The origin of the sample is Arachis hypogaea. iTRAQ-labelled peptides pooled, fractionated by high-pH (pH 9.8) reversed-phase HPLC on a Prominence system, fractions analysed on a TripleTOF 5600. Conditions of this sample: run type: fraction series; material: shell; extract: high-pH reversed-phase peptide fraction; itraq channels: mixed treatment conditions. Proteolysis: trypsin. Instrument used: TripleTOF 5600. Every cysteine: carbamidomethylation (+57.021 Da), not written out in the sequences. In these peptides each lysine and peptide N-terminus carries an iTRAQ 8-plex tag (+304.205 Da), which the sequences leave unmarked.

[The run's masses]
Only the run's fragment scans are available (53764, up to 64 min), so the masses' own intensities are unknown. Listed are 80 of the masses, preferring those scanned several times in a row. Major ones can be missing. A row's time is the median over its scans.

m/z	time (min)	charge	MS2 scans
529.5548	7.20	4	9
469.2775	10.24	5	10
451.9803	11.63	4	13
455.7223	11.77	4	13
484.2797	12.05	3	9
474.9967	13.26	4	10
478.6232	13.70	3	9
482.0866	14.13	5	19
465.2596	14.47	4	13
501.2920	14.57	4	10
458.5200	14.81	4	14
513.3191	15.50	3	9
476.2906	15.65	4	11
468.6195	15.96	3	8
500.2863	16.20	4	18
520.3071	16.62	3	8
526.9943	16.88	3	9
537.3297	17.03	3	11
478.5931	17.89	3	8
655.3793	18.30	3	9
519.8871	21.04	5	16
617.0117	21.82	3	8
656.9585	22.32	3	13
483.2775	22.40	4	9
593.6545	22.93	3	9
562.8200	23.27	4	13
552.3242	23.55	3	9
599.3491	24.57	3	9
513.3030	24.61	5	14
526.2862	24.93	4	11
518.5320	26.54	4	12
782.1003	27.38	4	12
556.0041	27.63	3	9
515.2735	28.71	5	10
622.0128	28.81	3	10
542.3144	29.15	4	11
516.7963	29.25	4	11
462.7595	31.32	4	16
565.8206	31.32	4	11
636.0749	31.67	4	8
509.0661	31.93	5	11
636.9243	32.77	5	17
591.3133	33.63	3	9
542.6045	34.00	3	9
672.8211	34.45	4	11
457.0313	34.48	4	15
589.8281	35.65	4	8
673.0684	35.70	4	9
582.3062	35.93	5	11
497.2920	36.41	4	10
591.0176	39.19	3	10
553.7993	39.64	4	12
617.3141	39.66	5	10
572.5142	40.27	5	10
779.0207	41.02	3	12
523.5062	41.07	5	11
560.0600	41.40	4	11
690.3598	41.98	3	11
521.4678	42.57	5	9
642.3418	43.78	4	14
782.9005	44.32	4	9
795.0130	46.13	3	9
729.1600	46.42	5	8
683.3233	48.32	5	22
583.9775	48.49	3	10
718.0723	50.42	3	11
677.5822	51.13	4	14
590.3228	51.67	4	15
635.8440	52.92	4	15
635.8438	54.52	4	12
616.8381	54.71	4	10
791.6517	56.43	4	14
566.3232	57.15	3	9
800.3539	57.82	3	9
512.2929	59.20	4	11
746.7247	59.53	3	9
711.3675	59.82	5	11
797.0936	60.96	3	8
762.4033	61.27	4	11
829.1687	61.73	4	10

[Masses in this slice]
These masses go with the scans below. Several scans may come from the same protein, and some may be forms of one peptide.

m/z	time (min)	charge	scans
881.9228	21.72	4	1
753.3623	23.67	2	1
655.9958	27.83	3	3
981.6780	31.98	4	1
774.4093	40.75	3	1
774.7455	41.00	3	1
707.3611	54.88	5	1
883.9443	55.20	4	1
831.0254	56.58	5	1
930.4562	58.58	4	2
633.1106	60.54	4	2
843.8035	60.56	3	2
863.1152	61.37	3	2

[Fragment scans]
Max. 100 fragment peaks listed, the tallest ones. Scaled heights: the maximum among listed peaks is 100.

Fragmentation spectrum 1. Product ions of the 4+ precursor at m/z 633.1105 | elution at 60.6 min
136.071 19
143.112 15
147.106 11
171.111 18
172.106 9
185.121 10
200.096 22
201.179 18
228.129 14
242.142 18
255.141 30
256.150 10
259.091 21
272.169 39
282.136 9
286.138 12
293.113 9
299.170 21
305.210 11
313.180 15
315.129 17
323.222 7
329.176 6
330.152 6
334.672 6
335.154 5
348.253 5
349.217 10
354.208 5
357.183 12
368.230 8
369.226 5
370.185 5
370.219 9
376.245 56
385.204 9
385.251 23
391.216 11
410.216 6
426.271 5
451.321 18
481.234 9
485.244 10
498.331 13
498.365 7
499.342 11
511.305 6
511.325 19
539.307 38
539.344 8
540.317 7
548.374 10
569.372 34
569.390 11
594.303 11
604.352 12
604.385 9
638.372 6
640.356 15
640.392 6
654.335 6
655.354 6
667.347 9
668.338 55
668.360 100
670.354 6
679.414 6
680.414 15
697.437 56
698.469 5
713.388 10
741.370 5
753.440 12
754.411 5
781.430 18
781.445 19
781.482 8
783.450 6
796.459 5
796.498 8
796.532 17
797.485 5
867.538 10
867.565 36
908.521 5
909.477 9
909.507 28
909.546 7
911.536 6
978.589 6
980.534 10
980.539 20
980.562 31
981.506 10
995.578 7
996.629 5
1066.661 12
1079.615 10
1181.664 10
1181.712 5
Sequences that fit:
1. AYELQAVVGLDAQAVQAILPR [99%]
Marked peaks: 272.169: y2, 385.251: y3, 498.331: y4, 569.372: y5, 697.437: y6, 349.217: y6^2+, 796.498: y7, 867.538: y8, 995.578: y9, 1181.664: y11, 376.245: b1, 539.307: b2, 668.360: b3, 781.445: b4, 909.507: b5, 980.534: b6, 1079.615: b7, 255.141: y2-17, 368.230: y3-17, 680.414: y6-17, 978.589: y9-17, 348.253: a1, 511.325: a2, 640.356: a3, 753.440: a4, 286.138: int(GLD), 299.170: int(QAV), 315.129: int(DAQ), 385.204: int(VGLD), 426.271: int(QAIL), 305.210: cleaved tag

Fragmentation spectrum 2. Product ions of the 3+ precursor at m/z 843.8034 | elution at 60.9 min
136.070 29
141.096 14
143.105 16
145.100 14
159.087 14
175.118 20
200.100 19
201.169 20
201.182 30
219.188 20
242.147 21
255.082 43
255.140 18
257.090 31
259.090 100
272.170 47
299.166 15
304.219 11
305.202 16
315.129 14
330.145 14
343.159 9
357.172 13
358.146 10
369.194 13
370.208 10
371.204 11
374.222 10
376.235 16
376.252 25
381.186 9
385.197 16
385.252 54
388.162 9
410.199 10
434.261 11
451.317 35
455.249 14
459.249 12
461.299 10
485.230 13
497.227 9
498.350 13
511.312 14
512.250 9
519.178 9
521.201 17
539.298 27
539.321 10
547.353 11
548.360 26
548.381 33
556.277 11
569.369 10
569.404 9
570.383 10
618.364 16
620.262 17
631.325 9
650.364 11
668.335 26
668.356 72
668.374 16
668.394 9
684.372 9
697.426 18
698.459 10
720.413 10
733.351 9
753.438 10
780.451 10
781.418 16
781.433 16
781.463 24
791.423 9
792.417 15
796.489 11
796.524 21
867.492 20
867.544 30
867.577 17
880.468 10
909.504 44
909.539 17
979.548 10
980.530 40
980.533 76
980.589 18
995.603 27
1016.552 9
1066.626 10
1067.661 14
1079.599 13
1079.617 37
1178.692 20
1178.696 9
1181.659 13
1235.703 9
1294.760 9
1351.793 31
The same neutral mass as scan 1, at another charge and at about the same time. The peaks in common include scan 1's b7, y2, y3, y5, y6, y7, y8 and y11.
Sequences that fit:
1. AYELQAVVGLDAQAVQAILPR [99%]
Marked peaks: 175.118: y1, 272.170: y2, 385.252: y3, 569.369: y5, 697.426: y6, 796.489: y7, 867.544: y8, 995.603: y9, 1066.626: y10, 1181.659: y11, 1294.760: y12, 1351.793: y13, 376.252: b1, 539.321: b2, 668.356: b3, 781.433: b4, 909.504: b5, 980.533: b6, 1079.599: b7, 1178.692: b8, 1235.703: b9, 511.312: a2, 753.438: a4, 315.129: int(DAQ), 370.208: int(AQAV)

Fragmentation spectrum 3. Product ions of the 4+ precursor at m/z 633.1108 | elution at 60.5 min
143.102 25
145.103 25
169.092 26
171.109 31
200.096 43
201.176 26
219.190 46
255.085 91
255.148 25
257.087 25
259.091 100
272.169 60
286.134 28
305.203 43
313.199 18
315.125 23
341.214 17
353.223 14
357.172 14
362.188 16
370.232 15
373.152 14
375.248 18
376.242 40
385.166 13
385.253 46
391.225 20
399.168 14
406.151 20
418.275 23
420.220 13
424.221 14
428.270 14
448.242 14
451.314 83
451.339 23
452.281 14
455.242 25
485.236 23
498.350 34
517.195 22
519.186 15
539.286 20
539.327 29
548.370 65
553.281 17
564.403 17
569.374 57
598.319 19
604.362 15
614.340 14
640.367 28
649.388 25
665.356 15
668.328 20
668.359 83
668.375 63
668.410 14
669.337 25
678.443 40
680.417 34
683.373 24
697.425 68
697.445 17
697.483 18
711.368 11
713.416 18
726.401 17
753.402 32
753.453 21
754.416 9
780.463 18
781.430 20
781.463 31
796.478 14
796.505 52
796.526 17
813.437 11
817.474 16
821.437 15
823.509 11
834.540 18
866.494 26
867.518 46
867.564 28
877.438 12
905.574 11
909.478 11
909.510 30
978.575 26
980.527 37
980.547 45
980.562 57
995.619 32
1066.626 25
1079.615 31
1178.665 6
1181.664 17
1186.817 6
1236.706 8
Same precursor as scan 1 and at about the same time. Recurring here: scan 1's b6, b7, y2, y3, y5, y6, y7 and y11.
Sequences that fit:
1. AYELQAVVGLDAQAVQAILPR [99%]
Marked peaks: 272.169: y2, 385.253: y3, 569.374: y5, 697.445: y6, 796.505: y7, 995.619: y9, 1066.626: y10, 1181.664: y11, 376.242: b1, 668.359: b3, 781.430: b4, 909.510: b5, 980.527: b6, 1079.615: b7, 1178.665: b8, 255.148: y2-17, 680.417: y6-17, 978.575: y9-17, 866.494: y17-17^2+, 640.367: a3

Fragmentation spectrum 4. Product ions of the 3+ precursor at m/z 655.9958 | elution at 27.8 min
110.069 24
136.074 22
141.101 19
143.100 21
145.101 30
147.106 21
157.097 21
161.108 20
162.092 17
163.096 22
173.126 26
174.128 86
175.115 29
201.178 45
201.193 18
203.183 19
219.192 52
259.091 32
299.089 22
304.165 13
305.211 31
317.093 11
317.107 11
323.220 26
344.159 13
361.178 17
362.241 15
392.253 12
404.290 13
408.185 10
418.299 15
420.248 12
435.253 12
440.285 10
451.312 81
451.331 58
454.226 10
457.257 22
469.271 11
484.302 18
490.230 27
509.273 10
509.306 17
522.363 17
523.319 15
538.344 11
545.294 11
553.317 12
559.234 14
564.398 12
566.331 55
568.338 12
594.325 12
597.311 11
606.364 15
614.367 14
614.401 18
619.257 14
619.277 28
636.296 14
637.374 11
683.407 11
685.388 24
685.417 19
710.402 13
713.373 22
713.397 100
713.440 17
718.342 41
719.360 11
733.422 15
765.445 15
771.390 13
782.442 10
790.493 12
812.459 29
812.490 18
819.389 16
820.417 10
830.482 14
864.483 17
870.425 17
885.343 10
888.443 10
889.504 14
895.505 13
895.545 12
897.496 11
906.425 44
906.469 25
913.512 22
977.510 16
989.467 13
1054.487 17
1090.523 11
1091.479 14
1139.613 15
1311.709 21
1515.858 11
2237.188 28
Sequences that fit:
1. GFGFVTM(+15.99)STVEEADR [99%]
Marked peaks: 361.178: y3, 490.230: y4, 619.277: y5, 718.342: y6, 819.389: y7, 906.425: y8, 362.241: b1, 509.306: b2, 566.331: b3, 713.397: b4, 812.459: b5, 913.512: b6, 344.159: y3-17, 989.467: y9-64, 895.505: b6-18, 304.165: int(GFV)

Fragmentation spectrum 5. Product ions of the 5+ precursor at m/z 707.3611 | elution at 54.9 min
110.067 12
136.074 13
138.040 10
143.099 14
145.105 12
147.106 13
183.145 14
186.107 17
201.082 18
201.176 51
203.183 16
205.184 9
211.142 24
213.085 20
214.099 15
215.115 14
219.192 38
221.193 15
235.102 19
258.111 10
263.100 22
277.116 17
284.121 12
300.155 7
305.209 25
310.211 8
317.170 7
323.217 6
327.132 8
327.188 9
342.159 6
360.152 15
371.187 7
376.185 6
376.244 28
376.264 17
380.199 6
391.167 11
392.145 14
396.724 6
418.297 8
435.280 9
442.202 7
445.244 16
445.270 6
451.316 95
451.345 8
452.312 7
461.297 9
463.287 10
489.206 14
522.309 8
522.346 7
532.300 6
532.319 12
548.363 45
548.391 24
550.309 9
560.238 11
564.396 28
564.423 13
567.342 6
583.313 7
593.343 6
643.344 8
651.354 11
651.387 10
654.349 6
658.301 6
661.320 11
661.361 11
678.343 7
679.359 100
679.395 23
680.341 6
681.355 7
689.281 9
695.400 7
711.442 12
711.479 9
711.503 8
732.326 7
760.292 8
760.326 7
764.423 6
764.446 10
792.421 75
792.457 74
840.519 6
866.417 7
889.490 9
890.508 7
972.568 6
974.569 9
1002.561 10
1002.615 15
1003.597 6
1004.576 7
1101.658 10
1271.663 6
Sequences that fit:
1. ASSELPLVGNTAPDFEAEAVFDQEFIK [90%]
Marked peaks: 451.316: y1, 564.396: y2, 711.479: y3, 840.519: y4, 376.244: b1, 463.287: b2, 550.309: b3, 679.359: b4, 889.490: b6, 1002.561: b7, 1101.658: b8, 792.421: y11-17^2+, 445.270: b2-18, 532.300: b3-18, 435.280: a2, 522.309: a3, 651.354: a4, 284.121: int(APD), 300.155: int(EAV), 310.211: int(PLV), 360.152: int(PDF), 392.145: int(DFE), 305.209: cleaved tag

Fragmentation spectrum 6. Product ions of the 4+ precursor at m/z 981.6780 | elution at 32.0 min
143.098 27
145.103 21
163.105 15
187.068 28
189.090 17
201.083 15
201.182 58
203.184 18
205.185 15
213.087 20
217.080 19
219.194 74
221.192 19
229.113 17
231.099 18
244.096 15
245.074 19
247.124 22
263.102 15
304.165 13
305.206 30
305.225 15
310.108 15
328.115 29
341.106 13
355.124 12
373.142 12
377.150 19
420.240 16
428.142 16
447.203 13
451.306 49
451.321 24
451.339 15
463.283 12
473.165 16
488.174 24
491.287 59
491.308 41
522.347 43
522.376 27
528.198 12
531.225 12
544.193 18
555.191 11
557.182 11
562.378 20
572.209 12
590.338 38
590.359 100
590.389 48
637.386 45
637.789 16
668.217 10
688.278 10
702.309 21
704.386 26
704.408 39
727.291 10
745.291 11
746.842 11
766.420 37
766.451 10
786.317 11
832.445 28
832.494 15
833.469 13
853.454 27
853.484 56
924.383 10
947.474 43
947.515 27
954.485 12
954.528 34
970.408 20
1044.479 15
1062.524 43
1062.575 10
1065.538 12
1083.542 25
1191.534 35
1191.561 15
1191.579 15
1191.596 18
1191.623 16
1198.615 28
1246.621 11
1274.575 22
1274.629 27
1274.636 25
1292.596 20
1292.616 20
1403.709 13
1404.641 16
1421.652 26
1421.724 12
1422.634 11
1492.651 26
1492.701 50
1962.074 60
Sequences that fit:
1. WVNQDDETEAVIDGSEGEGEGGFDETSEDAK [99%]
Marked peaks: 451.321: y1, 522.347: y2, 637.386: y3, 766.420: y4, 853.454: y5, 1083.542: y7, 491.287: b1, 590.359: b2, 704.408: b3, 832.445: b4, 947.474: b5, 1062.524: b6, 1191.561: b7, 1292.596: b8, 1421.652: b9, 1492.701: b10, 1065.538: y7-18, 1422.634: y25-18^2+, 1274.575: b8-18, 1404.641: b9-17, 473.165: int(NQDD)

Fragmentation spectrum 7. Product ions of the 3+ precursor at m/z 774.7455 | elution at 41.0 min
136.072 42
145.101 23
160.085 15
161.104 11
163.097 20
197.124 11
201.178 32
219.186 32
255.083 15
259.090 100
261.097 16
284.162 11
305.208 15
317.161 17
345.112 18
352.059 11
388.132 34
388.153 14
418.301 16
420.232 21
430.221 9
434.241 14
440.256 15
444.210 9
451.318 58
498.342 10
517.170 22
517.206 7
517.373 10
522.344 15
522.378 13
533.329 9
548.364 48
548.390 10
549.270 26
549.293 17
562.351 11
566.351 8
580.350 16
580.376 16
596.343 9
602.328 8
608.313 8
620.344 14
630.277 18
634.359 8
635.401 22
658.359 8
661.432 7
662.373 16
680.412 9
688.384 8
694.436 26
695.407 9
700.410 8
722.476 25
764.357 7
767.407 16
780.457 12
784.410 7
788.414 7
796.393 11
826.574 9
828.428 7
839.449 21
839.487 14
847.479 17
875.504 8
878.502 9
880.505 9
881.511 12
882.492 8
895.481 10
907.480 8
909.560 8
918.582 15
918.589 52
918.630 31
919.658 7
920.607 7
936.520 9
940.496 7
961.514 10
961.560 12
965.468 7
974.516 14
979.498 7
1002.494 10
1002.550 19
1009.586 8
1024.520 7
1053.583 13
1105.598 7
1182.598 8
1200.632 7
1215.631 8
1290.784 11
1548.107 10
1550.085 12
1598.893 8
Sequences that fit:
1. DLSFLN(+0.98)GYVDQAIEK picked at isotope +1 [60%]
Marked peaks: 451.318: y1, 580.350: y2, 420.232: b1, 533.329: b2, 620.344: b3, 880.505: b5, 1215.631: b8, 562.351: y2-18, 875.504: y5-17, 881.511: b5 isotope

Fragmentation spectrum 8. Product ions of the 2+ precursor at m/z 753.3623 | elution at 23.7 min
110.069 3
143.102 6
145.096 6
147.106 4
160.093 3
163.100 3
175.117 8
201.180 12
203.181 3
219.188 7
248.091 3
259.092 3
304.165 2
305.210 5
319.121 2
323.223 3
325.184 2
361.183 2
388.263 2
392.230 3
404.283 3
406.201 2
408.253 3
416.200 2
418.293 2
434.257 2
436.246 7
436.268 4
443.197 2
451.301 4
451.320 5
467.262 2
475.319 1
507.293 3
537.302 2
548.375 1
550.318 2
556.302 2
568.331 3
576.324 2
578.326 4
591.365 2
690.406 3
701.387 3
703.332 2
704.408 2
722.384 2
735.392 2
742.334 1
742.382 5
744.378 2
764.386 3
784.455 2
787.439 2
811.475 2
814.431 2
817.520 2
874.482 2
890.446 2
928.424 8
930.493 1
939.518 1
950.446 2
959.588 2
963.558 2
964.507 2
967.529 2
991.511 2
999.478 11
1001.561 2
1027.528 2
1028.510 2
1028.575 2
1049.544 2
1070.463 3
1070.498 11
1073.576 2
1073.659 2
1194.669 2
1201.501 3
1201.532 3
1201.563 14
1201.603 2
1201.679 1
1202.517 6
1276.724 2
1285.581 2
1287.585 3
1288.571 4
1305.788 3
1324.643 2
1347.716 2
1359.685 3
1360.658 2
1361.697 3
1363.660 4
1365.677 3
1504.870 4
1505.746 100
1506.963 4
Sequences that fit:
1. MAAGEGSFFER [90%]
Marked peaks: 175.117: y1, 304.165: y2, 928.424: y8, 1070.498: y10, 436.246: b1, 507.293: b2, 578.326: b3, 764.386: b5, 890.446: b7-18, 408.253: a1, 744.378: parent-18^2+, 1505.746: parent

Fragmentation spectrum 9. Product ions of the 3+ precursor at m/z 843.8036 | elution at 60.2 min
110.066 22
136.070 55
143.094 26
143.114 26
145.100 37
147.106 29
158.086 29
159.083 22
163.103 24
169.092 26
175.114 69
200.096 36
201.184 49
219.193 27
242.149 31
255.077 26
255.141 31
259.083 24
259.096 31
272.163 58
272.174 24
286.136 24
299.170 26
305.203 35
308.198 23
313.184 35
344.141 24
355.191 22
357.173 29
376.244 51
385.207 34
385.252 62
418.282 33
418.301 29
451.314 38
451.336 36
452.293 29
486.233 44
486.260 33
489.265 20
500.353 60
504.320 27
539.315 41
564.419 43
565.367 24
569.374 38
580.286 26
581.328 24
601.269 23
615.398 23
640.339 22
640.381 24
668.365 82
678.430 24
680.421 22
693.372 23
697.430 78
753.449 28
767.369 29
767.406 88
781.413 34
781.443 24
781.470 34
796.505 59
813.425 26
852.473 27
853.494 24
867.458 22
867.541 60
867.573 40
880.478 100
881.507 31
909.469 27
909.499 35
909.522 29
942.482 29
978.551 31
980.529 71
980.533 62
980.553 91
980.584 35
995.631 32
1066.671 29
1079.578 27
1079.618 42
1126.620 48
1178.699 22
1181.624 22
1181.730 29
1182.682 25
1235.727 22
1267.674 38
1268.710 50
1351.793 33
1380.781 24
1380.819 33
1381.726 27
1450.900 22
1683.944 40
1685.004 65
The same precursor as scan 2. Recurring here: scan 2's b7, y2, y3, y5, y6, y7, y8 and y13.
Sequences that fit:
1. AYELQAVVGLDAQAVQAILPR [99%]
Marked peaks: 272.174: y2, 385.252: y3, 569.374: y5, 697.430: y6, 796.505: y7, 867.541: y8, 1351.793: y13, 376.244: b1, 539.315: b2, 668.365: b3, 781.443: b4, 909.499: b5, 980.533: b6, 1079.618: b7, 255.141: y2-17, 680.421: y6-17, 753.449: a4, 881.507: a5, 299.170: int(QAV), 385.207: int(VGLD)

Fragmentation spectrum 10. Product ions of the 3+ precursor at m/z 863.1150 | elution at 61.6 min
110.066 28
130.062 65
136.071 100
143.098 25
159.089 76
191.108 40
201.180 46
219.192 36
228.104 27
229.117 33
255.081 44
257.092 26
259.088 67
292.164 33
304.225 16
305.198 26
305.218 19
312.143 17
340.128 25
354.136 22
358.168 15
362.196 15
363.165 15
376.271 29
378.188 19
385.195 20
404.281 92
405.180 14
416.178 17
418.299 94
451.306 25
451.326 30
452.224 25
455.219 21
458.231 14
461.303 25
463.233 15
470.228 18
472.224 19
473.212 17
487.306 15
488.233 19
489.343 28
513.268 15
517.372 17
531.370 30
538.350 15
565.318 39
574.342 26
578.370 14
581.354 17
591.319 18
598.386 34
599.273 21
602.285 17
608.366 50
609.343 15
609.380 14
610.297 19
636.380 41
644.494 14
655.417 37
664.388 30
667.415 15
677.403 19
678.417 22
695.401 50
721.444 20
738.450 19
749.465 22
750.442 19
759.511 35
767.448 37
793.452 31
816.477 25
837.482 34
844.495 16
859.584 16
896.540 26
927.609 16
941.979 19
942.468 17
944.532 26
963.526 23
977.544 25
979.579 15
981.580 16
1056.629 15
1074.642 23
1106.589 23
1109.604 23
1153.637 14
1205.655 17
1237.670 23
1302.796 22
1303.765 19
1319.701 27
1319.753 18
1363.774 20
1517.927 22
Sequences that fit:
1. LAM(+15.99)LFEQAGTVEIAEVIYNR [99%]
Marked peaks: 452.224: y3, 565.318: y4, 664.388: y5, 977.544: y8, 1106.589: y9, 1205.655: y10, 418.299: b1, 489.343: b2, 636.380: b3, 749.465: b4, 896.540: b5, 1153.637: b7, 608.366: a3, 305.218: cleaved tag

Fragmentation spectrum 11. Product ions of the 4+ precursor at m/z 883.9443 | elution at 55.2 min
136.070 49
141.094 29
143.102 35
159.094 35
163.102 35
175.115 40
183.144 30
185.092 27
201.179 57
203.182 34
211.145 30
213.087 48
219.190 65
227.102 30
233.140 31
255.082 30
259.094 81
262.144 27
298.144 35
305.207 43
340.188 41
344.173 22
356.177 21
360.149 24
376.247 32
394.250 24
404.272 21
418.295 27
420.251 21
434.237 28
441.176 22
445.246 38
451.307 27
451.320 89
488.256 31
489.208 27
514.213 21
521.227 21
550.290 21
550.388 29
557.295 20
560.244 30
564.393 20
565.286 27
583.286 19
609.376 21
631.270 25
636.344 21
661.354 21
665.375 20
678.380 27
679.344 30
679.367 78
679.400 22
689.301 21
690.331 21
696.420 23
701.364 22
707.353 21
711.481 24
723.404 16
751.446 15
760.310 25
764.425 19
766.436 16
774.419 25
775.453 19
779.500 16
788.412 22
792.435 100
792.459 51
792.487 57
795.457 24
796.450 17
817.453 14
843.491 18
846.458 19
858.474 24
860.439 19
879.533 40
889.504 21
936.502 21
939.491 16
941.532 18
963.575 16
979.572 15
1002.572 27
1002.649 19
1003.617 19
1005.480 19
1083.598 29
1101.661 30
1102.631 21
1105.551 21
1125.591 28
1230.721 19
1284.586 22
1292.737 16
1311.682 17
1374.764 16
The same neutral mass as scan 5, in a different charge state and at about the same time. Recurring here: scan 5's b1, b4, b6, b7, b8, y1, y2 and y3.
Sequences that fit:
1. ASSELPLVGNTAPDFEAEAVFDQEFIK [90%]
Marked peaks: 451.320: y1, 564.393: y2, 711.481: y3, 1083.598: y6, 665.375: y8^2+, 376.247: b1, 679.367: b4, 792.435: b5, 889.504: b6, 1002.572: b7, 1101.661: b8, 661.354: b4-18, 774.419: b5-18

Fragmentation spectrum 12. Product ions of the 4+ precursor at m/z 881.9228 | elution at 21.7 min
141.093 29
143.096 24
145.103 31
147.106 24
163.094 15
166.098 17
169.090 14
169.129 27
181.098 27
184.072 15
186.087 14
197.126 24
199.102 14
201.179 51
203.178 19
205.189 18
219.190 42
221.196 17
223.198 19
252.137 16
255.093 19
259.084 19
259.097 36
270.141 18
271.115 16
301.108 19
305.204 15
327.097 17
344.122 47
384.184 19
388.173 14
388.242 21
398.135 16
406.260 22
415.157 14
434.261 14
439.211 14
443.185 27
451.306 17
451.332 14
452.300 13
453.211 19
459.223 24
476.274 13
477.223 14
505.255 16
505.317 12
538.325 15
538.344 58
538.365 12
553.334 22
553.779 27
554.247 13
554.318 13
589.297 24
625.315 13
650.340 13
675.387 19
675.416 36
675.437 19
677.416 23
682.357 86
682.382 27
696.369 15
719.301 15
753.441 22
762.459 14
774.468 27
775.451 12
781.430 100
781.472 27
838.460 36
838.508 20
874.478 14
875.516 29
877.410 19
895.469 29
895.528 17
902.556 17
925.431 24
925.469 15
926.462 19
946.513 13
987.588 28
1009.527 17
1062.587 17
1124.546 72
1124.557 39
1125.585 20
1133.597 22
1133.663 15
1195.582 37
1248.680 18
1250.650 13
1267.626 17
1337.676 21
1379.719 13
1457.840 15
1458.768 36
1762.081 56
Sequences that fit:
1. TFEVGGNDAAAAAPVPTANSMDACNIHSK [99%]
Marked peaks: 538.344: y2, 675.416: y3, 1062.587: y6, 1133.597: y7, 925.431: y14^2+, 877.410: y23^3+, 406.260: b1, 553.334: b2, 682.382: b3, 781.430: b4, 838.460: b5, 895.469: b6, 1009.527: b7, 1124.557: b8, 1195.582: b9, 1337.676: b11, 753.441: a4, 344.122: int(GGND)

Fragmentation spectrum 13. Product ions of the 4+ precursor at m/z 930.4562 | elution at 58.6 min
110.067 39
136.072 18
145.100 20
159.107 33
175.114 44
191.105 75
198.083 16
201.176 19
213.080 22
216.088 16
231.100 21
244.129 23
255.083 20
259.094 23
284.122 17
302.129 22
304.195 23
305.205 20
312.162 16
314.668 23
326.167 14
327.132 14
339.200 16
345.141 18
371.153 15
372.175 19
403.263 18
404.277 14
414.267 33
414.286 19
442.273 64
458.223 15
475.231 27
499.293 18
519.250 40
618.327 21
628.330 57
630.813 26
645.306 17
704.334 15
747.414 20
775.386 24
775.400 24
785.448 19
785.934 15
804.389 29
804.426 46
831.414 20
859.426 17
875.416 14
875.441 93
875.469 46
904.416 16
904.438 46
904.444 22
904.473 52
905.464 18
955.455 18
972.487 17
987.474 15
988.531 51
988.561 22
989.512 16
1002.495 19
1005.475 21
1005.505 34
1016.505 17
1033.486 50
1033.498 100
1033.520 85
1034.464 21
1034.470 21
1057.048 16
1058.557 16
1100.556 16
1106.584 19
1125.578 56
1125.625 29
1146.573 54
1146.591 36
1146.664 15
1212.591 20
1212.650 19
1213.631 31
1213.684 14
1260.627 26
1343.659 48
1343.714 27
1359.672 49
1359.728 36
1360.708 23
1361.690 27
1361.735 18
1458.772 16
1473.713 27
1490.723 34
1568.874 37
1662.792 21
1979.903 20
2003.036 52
Sequences that fit:
1. HGEFEELNTEILGVSVDSVFSHLAWVQTDR [99%]
Marked peaks: 519.250: y4, 618.327: y5, 804.389: y6, 875.441: y7, 988.531: y8, 1125.578: y9, 1212.591: y10, 1359.672: y11, 1458.772: y12, 2003.036: y18, 1058.557: y19^2+, 1343.714: y24^2+, 442.273: b1, 499.293: b2, 628.330: b3, 314.668: b3^2+, 775.400: b4, 904.444: b5, 1033.486: b6, 1146.573: b7, 1260.627: b8, 630.813: b8^2+, 1361.690: b9, 1490.723: b10, 972.487: b24^3+, 1106.584: y20-17^2+, 1343.659: b9-18, 747.414: a4, 244.129: int(GVS), 327.132: int(NTE-18), 345.141: int(NTE), 372.175: int(EEL), 458.223: int(ELNT)

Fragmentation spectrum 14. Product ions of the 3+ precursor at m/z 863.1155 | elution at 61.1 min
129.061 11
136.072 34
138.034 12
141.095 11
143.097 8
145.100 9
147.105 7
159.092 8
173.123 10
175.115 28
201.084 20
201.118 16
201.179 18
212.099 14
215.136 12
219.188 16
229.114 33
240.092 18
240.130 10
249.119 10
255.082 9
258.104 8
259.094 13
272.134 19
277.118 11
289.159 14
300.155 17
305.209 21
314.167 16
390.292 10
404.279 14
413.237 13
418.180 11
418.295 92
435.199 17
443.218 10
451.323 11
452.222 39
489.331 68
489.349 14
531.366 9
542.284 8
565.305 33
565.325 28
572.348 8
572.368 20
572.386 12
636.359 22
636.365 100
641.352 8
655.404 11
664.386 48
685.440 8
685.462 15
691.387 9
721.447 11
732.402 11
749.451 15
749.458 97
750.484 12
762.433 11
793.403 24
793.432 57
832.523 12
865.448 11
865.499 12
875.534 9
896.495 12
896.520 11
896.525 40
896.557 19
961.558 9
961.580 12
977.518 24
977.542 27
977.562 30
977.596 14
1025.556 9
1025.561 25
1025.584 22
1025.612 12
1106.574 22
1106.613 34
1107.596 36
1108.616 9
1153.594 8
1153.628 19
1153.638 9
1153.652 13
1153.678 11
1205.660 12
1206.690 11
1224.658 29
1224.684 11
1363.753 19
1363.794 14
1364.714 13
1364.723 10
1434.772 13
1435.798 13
Same precursor as scan 10 and at about the same time. Shared peaks include that scan's b5, b7, y3, y4, y5, y8, y9 and y10.
Sequences that fit:
1. LAM(+15.99)LFEQAGTVEIAEVIYNR [99%]
Marked peaks: 175.115: y1, 289.159: y2, 452.222: y3, 565.305: y4, 664.386: y5, 793.432: y6, 977.542: y8, 1106.574: y9, 1205.660: y10, 1434.772: y13, 418.295: b1, 489.331: b2, 636.365: b3, 749.451: b4, 896.520: b5, 1025.561: b6, 1153.628: b7, 1224.658: b8, 272.134: y2-17, 435.199: y3-17, 572.368: b3-64, 832.523: b5-64, 961.558: b6-64, 1364.723: b10-18, 300.155: int(AEV), 314.167: int(EIA), 413.237: int(VEIA), 305.209: cleaved tag

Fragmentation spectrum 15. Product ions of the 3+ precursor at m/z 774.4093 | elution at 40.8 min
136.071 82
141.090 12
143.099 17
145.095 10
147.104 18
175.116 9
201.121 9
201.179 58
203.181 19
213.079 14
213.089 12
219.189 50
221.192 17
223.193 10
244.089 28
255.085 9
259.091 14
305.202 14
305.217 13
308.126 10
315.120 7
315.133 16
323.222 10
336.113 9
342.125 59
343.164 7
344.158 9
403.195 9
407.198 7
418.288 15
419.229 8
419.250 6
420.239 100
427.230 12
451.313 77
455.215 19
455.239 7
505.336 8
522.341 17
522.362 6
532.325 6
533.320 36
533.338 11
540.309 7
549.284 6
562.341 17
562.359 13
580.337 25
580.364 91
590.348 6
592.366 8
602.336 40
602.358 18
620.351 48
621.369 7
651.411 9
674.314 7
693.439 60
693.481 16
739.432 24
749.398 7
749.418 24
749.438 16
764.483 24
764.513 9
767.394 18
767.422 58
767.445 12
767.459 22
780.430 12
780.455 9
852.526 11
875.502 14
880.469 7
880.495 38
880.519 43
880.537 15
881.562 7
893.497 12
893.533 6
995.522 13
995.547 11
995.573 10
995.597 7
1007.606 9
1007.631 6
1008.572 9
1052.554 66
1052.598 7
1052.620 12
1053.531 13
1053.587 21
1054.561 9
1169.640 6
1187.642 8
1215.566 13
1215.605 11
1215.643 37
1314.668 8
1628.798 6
Sequences that fit:
1. DLSFLN(+0.98)GYVDQAIEK [99%]
Marked peaks: 451.313: y1, 580.364: y2, 693.439: y3, 764.483: y4, 420.239: b1, 533.320: b2, 620.351: b3, 767.422: b4, 880.519: b5, 995.547: b6, 1052.554: b7, 1215.605: b8, 1314.668: b9, 1628.798: b12, 562.359: y2-18, 875.502: y5-17, 602.336: b3-18, 749.418: b4-18, 505.336: a2, 592.366: a3

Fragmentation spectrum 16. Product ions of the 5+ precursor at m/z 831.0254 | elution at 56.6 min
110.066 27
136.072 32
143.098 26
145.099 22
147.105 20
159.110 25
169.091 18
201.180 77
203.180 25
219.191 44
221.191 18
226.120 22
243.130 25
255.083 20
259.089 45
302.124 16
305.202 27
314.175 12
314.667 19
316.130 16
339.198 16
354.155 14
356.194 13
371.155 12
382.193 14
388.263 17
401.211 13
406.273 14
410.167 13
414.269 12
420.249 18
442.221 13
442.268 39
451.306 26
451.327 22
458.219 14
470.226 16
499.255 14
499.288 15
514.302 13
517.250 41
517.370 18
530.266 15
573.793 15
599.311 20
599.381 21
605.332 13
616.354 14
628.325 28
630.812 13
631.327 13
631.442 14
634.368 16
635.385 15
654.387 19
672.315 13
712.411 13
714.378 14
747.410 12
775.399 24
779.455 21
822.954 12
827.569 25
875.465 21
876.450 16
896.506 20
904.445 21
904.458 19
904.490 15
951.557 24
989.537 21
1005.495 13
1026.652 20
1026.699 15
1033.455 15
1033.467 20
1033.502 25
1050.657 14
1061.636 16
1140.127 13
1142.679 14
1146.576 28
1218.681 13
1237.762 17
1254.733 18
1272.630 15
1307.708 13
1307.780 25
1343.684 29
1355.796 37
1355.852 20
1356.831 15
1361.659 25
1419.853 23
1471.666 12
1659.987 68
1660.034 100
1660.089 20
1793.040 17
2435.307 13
Against scan 13, this peptide measures about 432.29 Da heavier. The peaks in common include that scan's b2, b3, b3^2+, b4, b5, b6, b7 and b8^2+. Moved by the same mass: scan 13's y4 to 951.557 (y5 here), y18 to 2435.307 (y19 here).
Sequences that fit:
1. HGEFEELNTEILGVSVDSVFSHLAWVQTDRK [99%]
Marked peaks: 451.327: y1, 951.557: y5, 779.455: y10^2+, 822.954: y11^2+, 896.506: y12^2+, 989.537: y14^2+, 1140.127: y17^2+, 2435.307: y19, 442.268: b1, 499.288: b2, 628.325: b3, 314.667: b3^2+, 775.399: b4, 904.445: b5, 1033.502: b6, 517.250: b6^2+, 1146.576: b7, 573.793: b7^2+, 630.812: b8^2+, 1361.659: b9, 1218.681: y7-18, 414.269: a1, 747.410: a4, 876.450: a5, 1005.495: a6

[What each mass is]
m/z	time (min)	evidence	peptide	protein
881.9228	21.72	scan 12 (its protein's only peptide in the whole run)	TFEVGGNDAAAAAPVPTANSMDACNIHSK	CHCH domain-containing protein (A0A444WYV8) (rests on one peptide)
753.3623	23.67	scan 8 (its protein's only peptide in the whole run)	MAAGEGSFFER	Translation initiation factor eIF2B subunit delta (A0A444X9C5) (rests on one peptide)
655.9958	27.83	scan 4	GFGFVTM(+15.99)STVEEADR	RRM domain-containing protein (A0A445AT93)
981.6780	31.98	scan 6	WVNQDDETEAVIDGSEGEGEGGFDETSEDAK	RRM domain-containing protein (A0A445AT93)
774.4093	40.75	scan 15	DLSFLN(+0.98)GYVDQAIEK	AP-4 complex subunit epsilon (A0A444WV44)
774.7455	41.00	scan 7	DLSFLN(+0.98)GYVDQAIEK picked at isotope +1 (uncertain)	AP-4 complex subunit epsilon (A0A444WV44), if the peptide is right
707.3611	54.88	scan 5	ASSELPLVGNTAPDFEAEAVFDQEFIK	thioredoxin-dependent peroxiredoxin (A0A445CRH1)
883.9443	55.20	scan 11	ASSELPLVGNTAPDFEAEAVFDQEFIK	thioredoxin-dependent peroxiredoxin (A0A445CRH1)
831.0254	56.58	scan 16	HGEFEELNTEILGVSVDSVFSHLAWVQTDRK	thioredoxin-dependent peroxiredoxin (A0A445CRH1)
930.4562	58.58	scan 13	HGEFEELNTEILGVSVDSVFSHLAWVQTDR	thioredoxin-dependent peroxiredoxin (A0A445CRH1)
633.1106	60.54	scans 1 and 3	AYELQAVVGLDAQAVQAILPR	AP-4 complex subunit epsilon (A0A444WV44)
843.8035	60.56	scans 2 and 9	AYELQAVVGLDAQAVQAILPR	AP-4 complex subunit epsilon (A0A444WV44)
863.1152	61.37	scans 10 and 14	LAM(+15.99)LFEQAGTVEIAEVIYNR	RRM domain-containing protein (A0A445AT93)

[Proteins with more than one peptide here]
- Scans 1, 2, 3, 9 and 15: 2 peptides of AP-4 complex subunit epsilon (Ahy_Scaffold1g107287, A0A444WV44). These scans cover residues 602-622 and 634-648 of its 973 residues. Scan 7 may belong here too.
- Scans 4, 6, 10 and 14: 3 peptides of RRM domain-containing protein (Ahy_B01g054087, A0A445AT93). These scans cover residues 108-138, 153-172 and 179-193 of its 315 residues.
- Scans 5, 11, 13 and 16: 3 peptides of thioredoxin-dependent peroxiredoxin (Ahy_A06g028677, A0A445CRH1). These scans cover residues 69-95 and 131-161 of its 267 residues.